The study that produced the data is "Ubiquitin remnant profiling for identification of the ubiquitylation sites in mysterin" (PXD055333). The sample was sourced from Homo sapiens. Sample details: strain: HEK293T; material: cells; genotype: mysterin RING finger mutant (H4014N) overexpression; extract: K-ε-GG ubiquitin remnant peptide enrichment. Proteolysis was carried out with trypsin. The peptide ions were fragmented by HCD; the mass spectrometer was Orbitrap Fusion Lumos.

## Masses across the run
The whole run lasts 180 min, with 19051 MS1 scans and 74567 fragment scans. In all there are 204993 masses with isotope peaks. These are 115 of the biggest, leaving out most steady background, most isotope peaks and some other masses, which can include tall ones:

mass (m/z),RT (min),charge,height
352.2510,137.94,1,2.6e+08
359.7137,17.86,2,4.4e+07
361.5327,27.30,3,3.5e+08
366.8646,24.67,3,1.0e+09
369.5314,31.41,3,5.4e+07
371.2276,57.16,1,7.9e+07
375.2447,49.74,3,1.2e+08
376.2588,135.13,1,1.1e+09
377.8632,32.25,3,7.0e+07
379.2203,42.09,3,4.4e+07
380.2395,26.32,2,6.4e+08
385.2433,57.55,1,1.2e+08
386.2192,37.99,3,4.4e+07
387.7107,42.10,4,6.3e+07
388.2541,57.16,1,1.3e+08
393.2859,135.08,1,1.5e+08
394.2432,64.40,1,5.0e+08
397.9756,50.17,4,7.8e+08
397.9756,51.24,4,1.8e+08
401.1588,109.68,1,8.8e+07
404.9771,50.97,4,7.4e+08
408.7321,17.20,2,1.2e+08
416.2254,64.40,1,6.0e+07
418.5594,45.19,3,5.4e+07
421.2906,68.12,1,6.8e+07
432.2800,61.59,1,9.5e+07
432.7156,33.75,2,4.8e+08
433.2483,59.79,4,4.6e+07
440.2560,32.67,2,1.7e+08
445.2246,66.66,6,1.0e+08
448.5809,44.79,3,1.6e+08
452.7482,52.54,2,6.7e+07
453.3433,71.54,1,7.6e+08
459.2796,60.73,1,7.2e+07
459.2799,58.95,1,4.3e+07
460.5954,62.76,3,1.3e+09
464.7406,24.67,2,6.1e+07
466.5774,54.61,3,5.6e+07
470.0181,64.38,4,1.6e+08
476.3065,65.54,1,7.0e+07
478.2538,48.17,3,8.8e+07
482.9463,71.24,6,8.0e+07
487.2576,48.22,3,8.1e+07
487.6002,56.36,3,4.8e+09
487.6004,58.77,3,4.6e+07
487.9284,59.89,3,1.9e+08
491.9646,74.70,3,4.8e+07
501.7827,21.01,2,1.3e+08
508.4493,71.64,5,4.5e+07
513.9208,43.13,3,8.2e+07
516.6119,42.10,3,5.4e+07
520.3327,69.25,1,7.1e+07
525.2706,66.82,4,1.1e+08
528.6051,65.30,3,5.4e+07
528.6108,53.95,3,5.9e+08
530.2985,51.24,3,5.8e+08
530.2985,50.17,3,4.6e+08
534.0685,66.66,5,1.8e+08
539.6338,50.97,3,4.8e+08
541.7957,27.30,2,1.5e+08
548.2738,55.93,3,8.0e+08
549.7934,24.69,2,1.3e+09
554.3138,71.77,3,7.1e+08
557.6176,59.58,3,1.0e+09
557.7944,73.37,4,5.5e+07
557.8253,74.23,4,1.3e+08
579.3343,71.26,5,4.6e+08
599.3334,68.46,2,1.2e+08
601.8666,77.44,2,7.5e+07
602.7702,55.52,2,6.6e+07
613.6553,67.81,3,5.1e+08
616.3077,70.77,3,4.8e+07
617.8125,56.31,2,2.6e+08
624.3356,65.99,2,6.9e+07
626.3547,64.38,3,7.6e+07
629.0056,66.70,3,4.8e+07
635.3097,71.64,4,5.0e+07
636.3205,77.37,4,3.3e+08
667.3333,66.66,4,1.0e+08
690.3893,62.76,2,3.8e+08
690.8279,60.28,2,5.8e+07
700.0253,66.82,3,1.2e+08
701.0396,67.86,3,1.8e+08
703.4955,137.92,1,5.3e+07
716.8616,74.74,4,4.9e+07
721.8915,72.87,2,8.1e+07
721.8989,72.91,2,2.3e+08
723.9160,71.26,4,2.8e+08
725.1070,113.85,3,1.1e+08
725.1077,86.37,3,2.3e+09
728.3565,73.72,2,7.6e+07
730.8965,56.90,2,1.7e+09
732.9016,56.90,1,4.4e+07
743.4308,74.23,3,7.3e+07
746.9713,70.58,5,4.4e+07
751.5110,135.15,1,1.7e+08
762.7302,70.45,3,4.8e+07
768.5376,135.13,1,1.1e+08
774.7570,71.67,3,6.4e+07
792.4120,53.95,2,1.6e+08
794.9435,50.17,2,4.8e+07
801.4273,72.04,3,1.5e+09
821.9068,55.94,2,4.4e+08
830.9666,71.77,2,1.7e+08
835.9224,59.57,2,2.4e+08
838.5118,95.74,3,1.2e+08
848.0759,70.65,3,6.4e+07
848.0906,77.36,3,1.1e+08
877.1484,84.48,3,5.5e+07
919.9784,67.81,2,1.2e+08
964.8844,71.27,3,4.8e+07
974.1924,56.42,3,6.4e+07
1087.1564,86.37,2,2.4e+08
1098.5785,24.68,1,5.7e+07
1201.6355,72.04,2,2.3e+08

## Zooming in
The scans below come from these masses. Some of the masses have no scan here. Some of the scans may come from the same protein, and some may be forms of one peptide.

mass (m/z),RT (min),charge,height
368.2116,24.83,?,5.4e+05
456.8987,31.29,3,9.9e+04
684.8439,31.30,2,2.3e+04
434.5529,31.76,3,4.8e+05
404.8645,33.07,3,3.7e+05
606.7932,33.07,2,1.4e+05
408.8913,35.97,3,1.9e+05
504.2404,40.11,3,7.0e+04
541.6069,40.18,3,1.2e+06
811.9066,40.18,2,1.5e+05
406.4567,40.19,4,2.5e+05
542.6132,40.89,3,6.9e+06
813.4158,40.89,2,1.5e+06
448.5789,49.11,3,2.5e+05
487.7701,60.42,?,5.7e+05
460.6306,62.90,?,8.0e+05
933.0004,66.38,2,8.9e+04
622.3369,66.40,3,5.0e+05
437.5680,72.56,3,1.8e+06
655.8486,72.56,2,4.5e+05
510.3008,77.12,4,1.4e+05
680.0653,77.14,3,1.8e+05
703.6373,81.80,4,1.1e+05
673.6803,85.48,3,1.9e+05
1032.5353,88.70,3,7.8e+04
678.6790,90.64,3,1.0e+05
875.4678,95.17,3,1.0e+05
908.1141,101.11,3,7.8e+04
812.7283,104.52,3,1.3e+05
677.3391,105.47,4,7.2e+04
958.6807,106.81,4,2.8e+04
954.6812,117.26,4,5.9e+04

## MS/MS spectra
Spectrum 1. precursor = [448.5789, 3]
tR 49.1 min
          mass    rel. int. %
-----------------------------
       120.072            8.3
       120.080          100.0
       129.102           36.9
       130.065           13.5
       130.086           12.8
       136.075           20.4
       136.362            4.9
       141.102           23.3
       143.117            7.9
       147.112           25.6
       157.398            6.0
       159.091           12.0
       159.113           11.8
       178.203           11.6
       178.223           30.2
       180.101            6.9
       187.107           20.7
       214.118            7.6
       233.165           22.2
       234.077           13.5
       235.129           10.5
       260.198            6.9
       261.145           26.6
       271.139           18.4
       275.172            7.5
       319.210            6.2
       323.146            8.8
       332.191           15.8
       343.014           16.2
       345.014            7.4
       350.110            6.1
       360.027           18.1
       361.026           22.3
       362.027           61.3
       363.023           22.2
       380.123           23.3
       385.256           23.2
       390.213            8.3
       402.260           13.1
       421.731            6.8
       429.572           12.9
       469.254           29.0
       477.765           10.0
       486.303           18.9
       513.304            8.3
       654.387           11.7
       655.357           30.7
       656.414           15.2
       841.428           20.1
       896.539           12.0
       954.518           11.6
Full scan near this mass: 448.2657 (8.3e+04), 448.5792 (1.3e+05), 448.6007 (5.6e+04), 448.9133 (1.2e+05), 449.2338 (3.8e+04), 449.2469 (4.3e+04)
Labelled peaks: 120.080 imm(F); 129.102 y1-H2O; 130.086 y1-NH3; 147.112 y1; 159.091 imm(W); 235.129 y4^2+; 275.172 y2; 323.146 internal HGQ; 332.191 y3; 390.213 b2; 469.254 y4; 477.765 y8^2+; 655.357 y6; 841.428 y7; 954.518 y8
Peptide matches:
* FK(gg)LWSVHGQK - 0.99
From: Cell division control protein 45 homolog (CDC45, O75419)

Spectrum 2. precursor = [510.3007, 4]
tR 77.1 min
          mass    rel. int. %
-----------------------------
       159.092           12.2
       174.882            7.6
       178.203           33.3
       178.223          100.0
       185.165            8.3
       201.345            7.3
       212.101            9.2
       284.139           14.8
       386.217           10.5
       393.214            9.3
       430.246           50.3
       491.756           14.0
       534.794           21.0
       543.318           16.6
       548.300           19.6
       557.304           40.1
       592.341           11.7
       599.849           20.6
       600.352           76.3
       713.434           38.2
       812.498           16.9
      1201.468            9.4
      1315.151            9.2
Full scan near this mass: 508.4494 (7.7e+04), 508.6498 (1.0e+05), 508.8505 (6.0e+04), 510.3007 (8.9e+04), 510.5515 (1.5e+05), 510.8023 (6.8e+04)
Labelled peaks: 159.092 imm(W); 284.139 internal PW; 430.246 y3; 491.756 b8-H2O^2+; 548.300 b9-H2O^2+; 557.304 b9^2+; 600.352 y5; 713.434 y6; 812.498 y7
Peptide matches:
* RAVQK(gg)TSDLIVLGLPWK - 0.90
From: TAR DNA-binding protein 43 (TARDBP, Q13148)

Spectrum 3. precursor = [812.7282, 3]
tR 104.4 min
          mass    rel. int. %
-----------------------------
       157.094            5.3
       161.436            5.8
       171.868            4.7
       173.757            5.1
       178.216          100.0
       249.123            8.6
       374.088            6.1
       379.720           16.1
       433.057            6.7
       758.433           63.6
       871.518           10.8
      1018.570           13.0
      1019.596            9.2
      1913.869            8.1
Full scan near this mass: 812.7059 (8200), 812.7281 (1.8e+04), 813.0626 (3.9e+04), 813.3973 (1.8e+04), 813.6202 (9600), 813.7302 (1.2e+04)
Labelled peaks: 249.123 a2; 379.720 y5^2+; 758.433 y5; 871.518 y6; 1018.570 y7
Peptide matches:
* EFFSQYGDVMDVFIPK(gg)PFR - 0.60
From: TAR DNA-binding protein 43 (TARDBP, Q13148), if the peptide is right

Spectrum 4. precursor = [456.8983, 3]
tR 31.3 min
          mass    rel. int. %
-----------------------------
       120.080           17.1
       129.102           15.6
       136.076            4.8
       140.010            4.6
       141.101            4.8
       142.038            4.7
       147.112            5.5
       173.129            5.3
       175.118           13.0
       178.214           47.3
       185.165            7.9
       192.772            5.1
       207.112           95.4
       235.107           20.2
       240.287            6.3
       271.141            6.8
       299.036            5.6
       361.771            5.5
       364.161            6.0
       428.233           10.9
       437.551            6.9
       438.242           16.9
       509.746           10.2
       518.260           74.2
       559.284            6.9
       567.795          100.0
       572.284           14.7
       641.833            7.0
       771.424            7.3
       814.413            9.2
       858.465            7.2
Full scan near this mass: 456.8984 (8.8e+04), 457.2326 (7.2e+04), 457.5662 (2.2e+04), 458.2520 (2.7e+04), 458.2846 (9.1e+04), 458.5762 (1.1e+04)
Labelled peaks: 120.080 imm(F); 175.118 y1; 207.112 a2; 235.107 b2; 428.233 y3-NH3; 438.242 y6^2+; 509.746 y7-NH3^2+; 518.260 y7^2+; 559.284 y8-NH3^2+; 567.795 y8^2+; 771.424 y5-NH3; 858.465 y6-NH3
Peptide matches:
* SFVC(cam)STK(gg)NRR - 0.90
From: Cell division control protein 45 homolog (CDC45, O75419)

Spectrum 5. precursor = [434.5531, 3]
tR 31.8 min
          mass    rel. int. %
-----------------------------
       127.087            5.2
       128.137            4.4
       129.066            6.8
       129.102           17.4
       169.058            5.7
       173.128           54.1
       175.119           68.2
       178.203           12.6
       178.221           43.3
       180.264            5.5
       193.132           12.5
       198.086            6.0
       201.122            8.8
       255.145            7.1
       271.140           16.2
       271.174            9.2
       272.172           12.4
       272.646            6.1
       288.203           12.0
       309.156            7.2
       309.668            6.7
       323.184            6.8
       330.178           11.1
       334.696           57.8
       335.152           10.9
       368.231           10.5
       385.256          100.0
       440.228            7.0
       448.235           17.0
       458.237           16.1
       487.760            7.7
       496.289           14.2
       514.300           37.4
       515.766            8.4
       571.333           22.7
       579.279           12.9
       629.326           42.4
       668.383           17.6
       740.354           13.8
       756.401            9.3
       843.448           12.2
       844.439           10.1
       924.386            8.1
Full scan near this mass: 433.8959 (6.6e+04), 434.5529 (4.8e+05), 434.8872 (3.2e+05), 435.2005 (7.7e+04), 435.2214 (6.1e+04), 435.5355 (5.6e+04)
Labelled peaks: 175.119 y1; 193.132 y3^2+; 271.174 y2-NH3; 288.203 y2; 330.178 b2; 368.231 y3-NH3; 385.256 y3; 440.228 b3-H2O; 458.237 b3; 496.289 y4-H2O; 514.300 y4; 629.326 y5; 740.354 y6-NH3
Peptide matches:
* SK(gg)QSQDEPLR - 0.99
From: TAR DNA-binding protein 43 (TARDBP, Q13148)

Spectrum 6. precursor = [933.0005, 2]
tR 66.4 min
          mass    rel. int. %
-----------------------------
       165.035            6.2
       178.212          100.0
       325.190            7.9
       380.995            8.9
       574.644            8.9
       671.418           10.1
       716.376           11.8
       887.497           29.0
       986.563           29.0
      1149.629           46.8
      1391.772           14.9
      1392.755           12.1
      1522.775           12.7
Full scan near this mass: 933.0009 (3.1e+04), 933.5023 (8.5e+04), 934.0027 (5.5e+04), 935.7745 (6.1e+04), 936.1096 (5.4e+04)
Labelled peaks: 325.190 b3-H2O; 671.418 y6; 716.376 b5; 887.497 y8; 986.563 y9; 1149.629 y10; 1391.772 y11
Peptide matches:
* ITQMK(gg)YVTDVGVLQR - 0.90
From: Cell division control protein 45 homolog (CDC45, O75419)

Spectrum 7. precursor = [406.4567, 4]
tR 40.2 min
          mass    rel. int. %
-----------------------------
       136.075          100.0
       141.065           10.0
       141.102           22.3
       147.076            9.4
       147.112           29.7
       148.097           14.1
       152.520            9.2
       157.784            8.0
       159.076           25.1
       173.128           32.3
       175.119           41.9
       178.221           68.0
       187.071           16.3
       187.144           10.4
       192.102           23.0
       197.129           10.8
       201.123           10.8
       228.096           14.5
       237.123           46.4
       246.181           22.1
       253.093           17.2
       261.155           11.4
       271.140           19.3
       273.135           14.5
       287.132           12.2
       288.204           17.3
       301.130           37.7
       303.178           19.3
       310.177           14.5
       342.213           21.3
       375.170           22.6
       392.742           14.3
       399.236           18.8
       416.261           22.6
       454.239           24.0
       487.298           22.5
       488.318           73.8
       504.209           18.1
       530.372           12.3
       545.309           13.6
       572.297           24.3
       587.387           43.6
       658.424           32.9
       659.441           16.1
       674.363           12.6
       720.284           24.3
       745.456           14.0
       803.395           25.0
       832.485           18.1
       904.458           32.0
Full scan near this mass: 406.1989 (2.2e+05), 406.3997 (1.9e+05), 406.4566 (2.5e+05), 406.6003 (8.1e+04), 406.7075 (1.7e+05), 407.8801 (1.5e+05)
Labelled peaks: 147.112 y1; 246.181 y2; 375.170 b3; 488.318 y3; 504.209 b4; 587.387 y4; 658.424 y5; 720.284 b6; 745.456 y6; 832.485 y7
Peptide matches:
* KMDETDASSAVK(gg)VK - 0.99
From: TAR DNA-binding protein 43 (TARDBP, Q13148)

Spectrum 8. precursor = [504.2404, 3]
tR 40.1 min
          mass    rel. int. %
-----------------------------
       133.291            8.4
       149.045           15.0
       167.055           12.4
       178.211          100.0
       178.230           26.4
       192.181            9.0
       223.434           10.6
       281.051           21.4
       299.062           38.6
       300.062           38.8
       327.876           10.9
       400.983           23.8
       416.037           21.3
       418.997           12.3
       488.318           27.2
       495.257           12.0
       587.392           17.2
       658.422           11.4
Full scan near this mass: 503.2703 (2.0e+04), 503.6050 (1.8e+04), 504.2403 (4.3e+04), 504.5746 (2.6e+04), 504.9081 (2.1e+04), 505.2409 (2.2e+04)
Relative to scan 7, this peptide measures about 112.10 Da lighter. The peaks in common include that scan's y3, y4 and y5.
Labelled peaks: 488.318 y3; 587.392 y4; 658.422 y5
Peptide matches:
* M(ox)DETDASSAVK(gg)VK - 0.75
* M(ox)DETDASSAVKVK(gg) - 0.10
Too few site-determining ions to place the modification firmly.
From: TAR DNA-binding protein 43 (TARDBP, Q13148)

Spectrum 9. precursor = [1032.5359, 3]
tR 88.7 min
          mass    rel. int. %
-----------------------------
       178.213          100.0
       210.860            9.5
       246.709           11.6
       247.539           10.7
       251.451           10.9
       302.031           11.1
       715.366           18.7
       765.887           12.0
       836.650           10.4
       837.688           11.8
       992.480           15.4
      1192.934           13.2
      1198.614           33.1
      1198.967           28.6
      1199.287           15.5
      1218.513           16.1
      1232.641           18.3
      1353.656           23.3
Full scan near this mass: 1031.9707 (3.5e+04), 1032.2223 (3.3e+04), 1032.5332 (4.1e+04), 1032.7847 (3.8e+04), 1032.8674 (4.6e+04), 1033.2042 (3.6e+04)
Labelled peaks: 715.366 y5; 765.887 b15^2+; 992.480 y7; 1353.656 y10
Peptide matches:
* LVEGILHAPDAGWGNLVYVVNYPK(gg)DNK - 0.45
* LVEGILHAPDAGWGNLVYVVNYPKDNK(gg) - 0.10
Too few site-determining ions to place the modification firmly.
From: TAR DNA-binding protein 43 (TARDBP, Q13148), if the peptide is right

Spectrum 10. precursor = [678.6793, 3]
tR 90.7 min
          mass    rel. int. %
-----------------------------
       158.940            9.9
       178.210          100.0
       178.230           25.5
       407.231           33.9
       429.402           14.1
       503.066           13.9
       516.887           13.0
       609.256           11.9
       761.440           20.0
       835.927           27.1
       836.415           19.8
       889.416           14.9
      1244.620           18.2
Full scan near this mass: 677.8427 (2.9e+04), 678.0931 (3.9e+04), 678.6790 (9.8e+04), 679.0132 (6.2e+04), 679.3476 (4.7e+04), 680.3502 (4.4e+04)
Labelled peaks: 407.231 y3; 835.927 y13^2+; 1244.620 y10
Peptide matches:
* YSLPSK(gg)FSDFLLDPYK - 0.60
From: Tyrosine-protein kinase BAZ1B (BAZ1B, Q9UIG0), if the peptide is right

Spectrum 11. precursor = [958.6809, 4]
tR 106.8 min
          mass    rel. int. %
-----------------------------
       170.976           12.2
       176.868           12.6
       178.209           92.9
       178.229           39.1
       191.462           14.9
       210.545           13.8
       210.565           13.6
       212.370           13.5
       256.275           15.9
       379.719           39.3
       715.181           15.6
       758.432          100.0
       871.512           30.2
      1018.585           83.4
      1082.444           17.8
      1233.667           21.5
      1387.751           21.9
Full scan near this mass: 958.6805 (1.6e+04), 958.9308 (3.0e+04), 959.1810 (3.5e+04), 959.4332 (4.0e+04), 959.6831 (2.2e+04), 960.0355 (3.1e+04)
Labelled peaks: 379.719 y5^2+; 758.432 y5; 871.512 y6; 1018.585 y7; 1082.444 b17-H2O^2+
Peptide matches:
* C(cam)TEDMTEDELREFFSQYGDVM(ox)DVFIPK(gg)PFR - 0.30
* C(cam)TEDM(ox)TEDELREFFSQYGDVMDVFIPK(gg)PFR - 0.25
Too few site-determining ions to place the modification firmly.
From: TAR DNA-binding protein 43 (TARDBP, Q13148), if the peptide is right

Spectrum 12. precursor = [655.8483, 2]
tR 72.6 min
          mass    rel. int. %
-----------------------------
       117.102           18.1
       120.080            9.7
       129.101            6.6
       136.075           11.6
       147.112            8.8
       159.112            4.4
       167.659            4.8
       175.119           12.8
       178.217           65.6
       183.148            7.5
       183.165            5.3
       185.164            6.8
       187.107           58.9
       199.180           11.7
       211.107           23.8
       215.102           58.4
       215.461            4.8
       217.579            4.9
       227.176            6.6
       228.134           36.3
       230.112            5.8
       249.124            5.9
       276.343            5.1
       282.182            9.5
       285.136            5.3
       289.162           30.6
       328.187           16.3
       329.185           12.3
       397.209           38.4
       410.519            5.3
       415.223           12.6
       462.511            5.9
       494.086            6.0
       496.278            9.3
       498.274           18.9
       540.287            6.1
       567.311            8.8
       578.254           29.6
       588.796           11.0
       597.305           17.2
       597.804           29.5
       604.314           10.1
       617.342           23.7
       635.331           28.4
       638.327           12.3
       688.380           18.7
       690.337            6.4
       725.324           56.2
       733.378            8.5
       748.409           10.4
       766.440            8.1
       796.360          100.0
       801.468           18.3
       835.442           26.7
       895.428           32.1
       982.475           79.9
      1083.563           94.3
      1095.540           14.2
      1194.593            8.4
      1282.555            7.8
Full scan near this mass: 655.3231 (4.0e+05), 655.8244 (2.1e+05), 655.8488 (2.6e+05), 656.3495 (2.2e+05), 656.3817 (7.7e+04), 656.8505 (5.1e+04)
Labelled peaks: 120.080 imm(F); 129.101 y1-H2O; 147.112 y1; 211.107 b2-NH3; 228.134 b2; 329.185 b3; 498.274 y4; 597.305 y10-H2O^2+; 597.804 y10-NH3^2+; 635.331 y5; 748.409 y6; 835.442 y7; 1083.563 y9; 1194.593 y10-NH3
Peptide matches:
* VQTFSIHFGFK - 0.99
From: Cell division control protein 45 homolog (CDC45, O75419)
Another precursor seems to contribute: DVLSVAFSSDNR (2+, m/z 655.32): 175.119 y1; 215.102 b2; 289.162 y2; 328.187 b3; 578.254 y5; 725.324 y6; 796.360 y7; 895.428 y8; 1095.540 y10

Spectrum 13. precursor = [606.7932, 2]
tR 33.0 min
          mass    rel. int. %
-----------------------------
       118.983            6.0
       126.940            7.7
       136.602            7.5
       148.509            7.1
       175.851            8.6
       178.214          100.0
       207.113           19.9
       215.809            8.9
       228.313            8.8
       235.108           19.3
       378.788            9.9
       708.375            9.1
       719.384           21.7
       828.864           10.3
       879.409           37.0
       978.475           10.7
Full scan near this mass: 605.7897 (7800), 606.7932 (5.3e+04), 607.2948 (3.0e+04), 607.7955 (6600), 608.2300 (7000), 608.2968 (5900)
Labelled peaks: 207.113 a2; 235.108 b2; 719.384 y5; 879.409 y6; 978.475 y7
Peptide matches:
* SFVC(cam)STK(gg)NR - 0.90
From: Cell division control protein 45 homolog (CDC45, O75419)

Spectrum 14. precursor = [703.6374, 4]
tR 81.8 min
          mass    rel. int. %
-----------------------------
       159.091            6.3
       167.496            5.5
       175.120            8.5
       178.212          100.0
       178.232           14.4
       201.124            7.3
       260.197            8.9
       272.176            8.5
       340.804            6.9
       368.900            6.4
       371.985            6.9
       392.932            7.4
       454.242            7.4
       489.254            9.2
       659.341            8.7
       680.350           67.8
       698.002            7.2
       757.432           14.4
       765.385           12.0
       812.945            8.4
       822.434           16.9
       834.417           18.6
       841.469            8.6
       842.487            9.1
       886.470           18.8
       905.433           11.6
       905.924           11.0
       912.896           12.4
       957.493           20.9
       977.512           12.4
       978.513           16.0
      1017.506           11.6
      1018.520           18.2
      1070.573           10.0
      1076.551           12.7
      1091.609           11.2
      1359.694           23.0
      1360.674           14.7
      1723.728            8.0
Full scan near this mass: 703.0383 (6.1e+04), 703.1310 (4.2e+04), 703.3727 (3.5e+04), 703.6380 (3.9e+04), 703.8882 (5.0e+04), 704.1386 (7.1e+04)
Labelled peaks: 159.091 imm(W); 260.197 y2; 454.242 internal GLPW; 680.350 y10^2+; 812.945 y13-H2O^2+; 834.417 y7; 957.493 b8; 1070.573 b9; 1076.551 y8; 1359.694 y10
Peptide matches:
* AVQK(gg)TSDLIVLGLPWK(gg)TTEQDLK - 0.35
From: TAR DNA-binding protein 43 (TARDBP, Q13148), if the peptide is right

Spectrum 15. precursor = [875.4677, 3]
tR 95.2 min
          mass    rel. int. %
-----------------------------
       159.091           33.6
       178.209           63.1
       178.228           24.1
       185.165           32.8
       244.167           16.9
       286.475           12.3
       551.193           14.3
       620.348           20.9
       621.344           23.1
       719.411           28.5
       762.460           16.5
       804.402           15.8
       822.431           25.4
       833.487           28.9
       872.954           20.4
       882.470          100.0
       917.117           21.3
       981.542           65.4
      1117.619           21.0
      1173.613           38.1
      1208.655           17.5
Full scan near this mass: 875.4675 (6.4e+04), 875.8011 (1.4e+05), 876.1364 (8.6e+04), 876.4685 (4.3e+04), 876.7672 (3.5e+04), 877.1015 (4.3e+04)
Labelled peaks: 159.091 imm(W); 185.165 a2; 244.167 y2; 620.348 y5; 719.411 y6; 762.460 b7; 822.431 b16^2+; 833.487 b8; 882.470 y7; 981.542 y8; 1173.613 b12; 1208.655 y10
Peptide matches:
* LVEGILHAPDAGWGNLVYVVNYPK - 0.90
From: TAR DNA-binding protein 43 (TARDBP, Q13148)

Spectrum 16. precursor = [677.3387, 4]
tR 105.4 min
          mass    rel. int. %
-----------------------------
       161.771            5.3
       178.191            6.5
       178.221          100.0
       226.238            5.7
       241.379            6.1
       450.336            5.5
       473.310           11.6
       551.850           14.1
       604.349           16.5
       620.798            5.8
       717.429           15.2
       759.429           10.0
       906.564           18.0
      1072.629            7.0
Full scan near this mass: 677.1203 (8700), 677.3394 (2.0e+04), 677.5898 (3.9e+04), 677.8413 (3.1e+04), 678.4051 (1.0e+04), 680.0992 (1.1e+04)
Labelled peaks: 473.310 y4; 604.349 y5; 717.429 y6
Peptide matches:
* TTEQDLK(gg)EYFSTFGEVLMVQVK - 0.60
From: TAR DNA-binding protein 43 (TARDBP, Q13148), if the peptide is right

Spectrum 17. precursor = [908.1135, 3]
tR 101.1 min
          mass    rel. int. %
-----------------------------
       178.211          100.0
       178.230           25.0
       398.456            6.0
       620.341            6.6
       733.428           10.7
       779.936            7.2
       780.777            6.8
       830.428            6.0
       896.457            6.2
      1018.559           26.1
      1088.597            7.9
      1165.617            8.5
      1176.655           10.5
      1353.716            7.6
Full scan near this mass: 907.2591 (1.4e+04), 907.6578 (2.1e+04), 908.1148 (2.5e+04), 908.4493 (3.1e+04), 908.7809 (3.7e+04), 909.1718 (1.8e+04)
Labelled peaks: 620.341 y5; 733.428 y6; 1018.559 y9; 1165.617 y10; 1353.716 y12
Peptide matches:
* TTEQDLK(gg)EYFSTFGEVLM(ox)VQVK - 0.60
From: TAR DNA-binding protein 43 (TARDBP, Q13148), if the peptide is right

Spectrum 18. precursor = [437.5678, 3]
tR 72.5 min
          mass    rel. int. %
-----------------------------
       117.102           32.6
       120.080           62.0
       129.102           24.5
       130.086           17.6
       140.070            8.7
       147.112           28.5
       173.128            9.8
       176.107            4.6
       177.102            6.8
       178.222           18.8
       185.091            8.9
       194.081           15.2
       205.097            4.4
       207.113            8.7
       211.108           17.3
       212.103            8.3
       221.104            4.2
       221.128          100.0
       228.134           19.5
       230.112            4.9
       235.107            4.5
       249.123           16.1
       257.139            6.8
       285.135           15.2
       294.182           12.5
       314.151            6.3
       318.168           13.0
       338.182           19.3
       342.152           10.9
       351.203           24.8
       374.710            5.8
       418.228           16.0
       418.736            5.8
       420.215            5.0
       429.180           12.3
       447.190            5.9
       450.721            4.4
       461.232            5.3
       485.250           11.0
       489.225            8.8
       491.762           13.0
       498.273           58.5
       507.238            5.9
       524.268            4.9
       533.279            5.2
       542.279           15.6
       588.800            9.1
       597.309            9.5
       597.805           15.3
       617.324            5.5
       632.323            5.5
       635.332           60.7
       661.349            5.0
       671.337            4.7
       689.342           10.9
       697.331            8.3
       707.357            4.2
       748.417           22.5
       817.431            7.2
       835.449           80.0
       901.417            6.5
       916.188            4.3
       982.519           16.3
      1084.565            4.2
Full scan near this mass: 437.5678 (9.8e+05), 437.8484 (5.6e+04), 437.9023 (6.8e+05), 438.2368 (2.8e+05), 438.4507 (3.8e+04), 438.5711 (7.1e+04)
Same neutral mass as scan 12, in a different charge state and at about the same time. Recurring here: scan 12's b2, y1, y4, y5, y6 and y7.
Labelled peaks: 120.080 imm(F); 129.102 y1-H2O; 130.086 y1-NH3; 147.112 y1; 176.107 y3^2+; 177.102 internal FG-CO; 205.097 internal FG; 207.113 internal FS-CO; 211.108 b2-NH3; 212.103 internal QT-H2O; 221.128 internal TF-CO; 228.134 b2; 230.112 internal QT; 235.107 internal FS; 249.123 internal TF; 257.139 internal HF-CO; 285.135 internal HF; 294.182 y2; 318.168 y5^2+; 338.182 internal SIH; 351.203 y3; 374.710 y6^2+; 418.228 y7^2+; 485.250 internal FSIH; 489.225 internal HFGF; 491.762 y8^2+; 498.273 y4; 533.279 y9-H2O^2+; 542.279 y9^2+; 597.309 y10-H2O^2+; 597.805 y10-NH3^2+; 635.332 y5; 748.417 y6; 817.431 y7-H2O; 835.449 y7; 982.519 y8
Peptide matches:
* VQTFSIHFGFK - 0.99
From: Cell division control protein 45 homolog (CDC45, O75419)

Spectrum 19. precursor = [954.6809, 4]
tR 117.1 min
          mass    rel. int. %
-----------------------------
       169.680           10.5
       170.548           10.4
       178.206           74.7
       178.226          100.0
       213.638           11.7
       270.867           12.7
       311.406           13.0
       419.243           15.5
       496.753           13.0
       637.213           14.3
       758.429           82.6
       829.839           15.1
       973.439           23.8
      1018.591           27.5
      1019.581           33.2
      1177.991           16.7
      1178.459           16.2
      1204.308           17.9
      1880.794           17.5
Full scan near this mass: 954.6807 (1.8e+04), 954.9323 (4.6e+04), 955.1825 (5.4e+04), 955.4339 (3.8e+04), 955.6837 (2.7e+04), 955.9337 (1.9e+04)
Labelled peaks: 419.243 y3; 758.429 y5; 1018.591 y7
Peptide matches:
* C(cam)TEDMTEDELREFFSQYGDVMDVFIPK(gg)PFR - 0.60
From: TAR DNA-binding protein 43 (TARDBP, Q13148), if the peptide is right

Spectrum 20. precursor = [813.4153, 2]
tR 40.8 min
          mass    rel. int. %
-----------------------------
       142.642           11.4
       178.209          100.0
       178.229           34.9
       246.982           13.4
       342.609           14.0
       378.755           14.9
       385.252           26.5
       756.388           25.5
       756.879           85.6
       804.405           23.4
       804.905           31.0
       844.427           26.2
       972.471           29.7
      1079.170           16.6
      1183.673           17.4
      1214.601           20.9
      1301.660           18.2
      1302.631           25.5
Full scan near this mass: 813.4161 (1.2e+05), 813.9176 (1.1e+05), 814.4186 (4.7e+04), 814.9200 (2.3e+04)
Labelled peaks: 385.252 y3; 756.879 y12^2+; 804.405 p-H2O^2+; 804.905 p-NH3^2+; 844.427 y7; 972.471 y8; 1214.601 y9; 1301.660 y10
Peptide matches:
* LPNSK(gg)QSQDEPLR - 0.99
From: TAR DNA-binding protein 43 (TARDBP, Q13148)

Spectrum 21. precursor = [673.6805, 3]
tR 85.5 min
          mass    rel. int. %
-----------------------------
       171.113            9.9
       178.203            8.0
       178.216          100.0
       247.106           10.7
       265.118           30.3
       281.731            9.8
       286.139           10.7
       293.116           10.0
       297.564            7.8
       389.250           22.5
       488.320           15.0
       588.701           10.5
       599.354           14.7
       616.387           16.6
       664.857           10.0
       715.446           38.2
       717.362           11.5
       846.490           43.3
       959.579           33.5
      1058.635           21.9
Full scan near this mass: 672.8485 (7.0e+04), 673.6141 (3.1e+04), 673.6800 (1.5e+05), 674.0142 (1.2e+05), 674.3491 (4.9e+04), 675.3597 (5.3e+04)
Labelled peaks: 265.118 a2; 286.139 internal GEV; 293.116 b2; 389.250 y2; 488.320 y3; 599.354 y4-NH3; 616.387 y4; 715.446 y5; 846.490 y6; 959.579 y7; 1058.635 y8
Peptide matches:
* EYFSTFGEVLMVQVK(gg)K - 0.98
From: TAR DNA-binding protein 43 (TARDBP, Q13148)

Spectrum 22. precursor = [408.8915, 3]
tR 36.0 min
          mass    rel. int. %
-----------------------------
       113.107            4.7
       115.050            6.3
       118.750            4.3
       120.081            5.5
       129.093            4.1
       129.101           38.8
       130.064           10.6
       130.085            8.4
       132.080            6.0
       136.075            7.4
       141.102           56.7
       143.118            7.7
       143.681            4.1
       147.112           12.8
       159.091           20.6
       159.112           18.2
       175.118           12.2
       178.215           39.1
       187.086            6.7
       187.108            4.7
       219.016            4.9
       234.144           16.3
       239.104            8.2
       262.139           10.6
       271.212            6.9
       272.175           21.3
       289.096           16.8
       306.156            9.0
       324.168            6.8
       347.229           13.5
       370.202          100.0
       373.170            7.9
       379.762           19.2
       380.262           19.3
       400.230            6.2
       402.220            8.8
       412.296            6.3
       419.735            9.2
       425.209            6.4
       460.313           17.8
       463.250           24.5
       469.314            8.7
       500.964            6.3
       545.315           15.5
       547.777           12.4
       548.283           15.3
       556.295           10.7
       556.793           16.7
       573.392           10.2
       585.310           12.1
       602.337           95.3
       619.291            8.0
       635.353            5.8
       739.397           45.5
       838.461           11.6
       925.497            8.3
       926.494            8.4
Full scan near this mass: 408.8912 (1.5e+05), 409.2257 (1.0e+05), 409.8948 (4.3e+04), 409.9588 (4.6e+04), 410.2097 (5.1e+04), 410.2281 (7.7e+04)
Labelled peaks: 159.091 imm(W); 159.112 internal SV-CO; 175.118 y1; 187.108 internal SV; 272.175 a2; 306.156 internal SVH-H2O; 324.168 internal SVH; 370.202 y5^2+; 400.230 y2-NH3; 419.735 y6^2+; 463.250 y7^2+; 545.315 y3; 547.777 y8-NH3^2+; 548.283 y8-NH3^2+ isotope; 556.295 y8^2+; 585.310 y4-NH3; 602.337 y4; 739.397 y5; 838.461 y6; 925.497 y7; 926.494 y7 isotope
Peptide matches:
* LWSVHGQK(gg)R - 0.99
From: Cell division control protein 45 homolog (CDC45, O75419)

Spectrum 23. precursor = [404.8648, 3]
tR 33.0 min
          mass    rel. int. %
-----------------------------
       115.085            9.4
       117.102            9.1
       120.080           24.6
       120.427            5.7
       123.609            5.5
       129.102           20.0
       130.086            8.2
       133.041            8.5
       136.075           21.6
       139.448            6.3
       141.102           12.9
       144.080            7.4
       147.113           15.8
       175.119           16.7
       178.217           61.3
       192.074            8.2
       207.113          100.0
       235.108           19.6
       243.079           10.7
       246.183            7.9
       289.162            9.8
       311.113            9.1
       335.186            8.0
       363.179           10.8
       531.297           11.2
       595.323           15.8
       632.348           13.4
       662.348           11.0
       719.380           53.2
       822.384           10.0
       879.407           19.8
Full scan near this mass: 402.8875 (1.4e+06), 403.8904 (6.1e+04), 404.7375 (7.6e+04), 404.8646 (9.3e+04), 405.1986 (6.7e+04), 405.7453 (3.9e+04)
The same neutral mass as scan 13, in a different charge state and at about the same time. The peaks in common include scan 13's b2, y5 and y6.
Labelled peaks: 120.080 imm(F); 175.119 y1; 207.113 a2; 235.108 b2; 289.162 y2; 531.297 y3; 632.348 y4; 719.380 y5; 879.407 y6
Peptide matches:
* SFVC(cam)STK(gg)NR - 0.99
From: Cell division control protein 45 homolog (CDC45, O75419)

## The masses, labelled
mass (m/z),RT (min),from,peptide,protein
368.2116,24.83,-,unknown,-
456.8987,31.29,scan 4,SFVC(cam)STK(gg)NRR,CDC45
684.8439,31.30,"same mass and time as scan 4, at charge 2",SFVC(cam)STK(gg)NRR,CDC45
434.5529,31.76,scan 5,SK(gg)QSQDEPLR,TARDBP
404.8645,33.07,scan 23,SFVC(cam)STK(gg)NR,CDC45
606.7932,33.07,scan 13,SFVC(cam)STK(gg)NR,CDC45
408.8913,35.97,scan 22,LWSVHGQK(gg)R,CDC45
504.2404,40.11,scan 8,M(ox)DETDASSAVK(gg)VK (site uncertain),TARDBP
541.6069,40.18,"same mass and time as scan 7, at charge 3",KMDETDASSAVK(gg)VK,TARDBP
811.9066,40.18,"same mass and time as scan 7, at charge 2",KMDETDASSAVK(gg)VK,TARDBP
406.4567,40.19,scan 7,KMDETDASSAVK(gg)VK,TARDBP
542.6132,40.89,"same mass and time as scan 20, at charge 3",LPNSK(gg)QSQDEPLR,TARDBP
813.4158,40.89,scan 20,LPNSK(gg)QSQDEPLR,TARDBP
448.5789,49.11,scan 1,FK(gg)LWSVHGQK,CDC45
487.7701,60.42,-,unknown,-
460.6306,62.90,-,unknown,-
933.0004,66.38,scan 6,ITQMK(gg)YVTDVGVLQR,CDC45
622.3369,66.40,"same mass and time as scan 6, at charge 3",ITQMK(gg)YVTDVGVLQR,CDC45
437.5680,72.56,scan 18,VQTFSIHFGFK,CDC45
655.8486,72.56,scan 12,VQTFSIHFGFK,CDC45
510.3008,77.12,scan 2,RAVQK(gg)TSDLIVLGLPWK,TARDBP
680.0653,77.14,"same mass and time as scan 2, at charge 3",RAVQK(gg)TSDLIVLGLPWK,TARDBP
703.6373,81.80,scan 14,AVQK(gg)TSDLIVLGLPWK(gg)TTEQDLK (only a guess),"TARDBP, if the peptide is right"
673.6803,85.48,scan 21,EYFSTFGEVLMVQVK(gg)K,TARDBP
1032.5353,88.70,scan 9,LVEGILHAPDAGWGNLVYVVNYPK(gg)DNK (only a guess),"TARDBP, if the peptide is right"
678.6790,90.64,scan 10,YSLPSK(gg)FSDFLLDPYK (uncertain),"BAZ1B, if the peptide is right"
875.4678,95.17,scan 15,LVEGILHAPDAGWGNLVYVVNYPK,TARDBP
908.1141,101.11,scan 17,TTEQDLK(gg)EYFSTFGEVLM(ox)VQVK (uncertain),"TARDBP, if the peptide is right"
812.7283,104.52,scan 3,EFFSQYGDVMDVFIPK(gg)PFR (uncertain),"TARDBP, if the peptide is right"
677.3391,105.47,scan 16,TTEQDLK(gg)EYFSTFGEVLMVQVK (uncertain),"TARDBP, if the peptide is right"
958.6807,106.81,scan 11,C(cam)TEDMTEDELREFFSQYGDVM(ox)DVFIPK(gg)PFR (only a guess),"TARDBP, if the peptide is right"
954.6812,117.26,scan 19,C(cam)TEDMTEDELREFFSQYGDVMDVFIPK(gg)PFR (uncertain),"TARDBP, if the peptide is right"

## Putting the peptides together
- Scans 1, 4, 6, 12, 13, 18, 22 and 23: 6 peptides of Cell division control protein 45 homolog (CDC45, O75419). These scans cover residues 233-247, 300-310, 358-368 and 476-485 of its 566 residues.
- Scans 2, 5, 7, 8, 15, 20 and 21: 7 peptides of TAR DNA-binding protein 43 (TARDBP, Q13148). These scans cover residues 56-79, 84-114, 122-137 and 177-189 of its 414 residues. Scans 3, 9, 11, 14, 16, 17 and 19 may belong here too.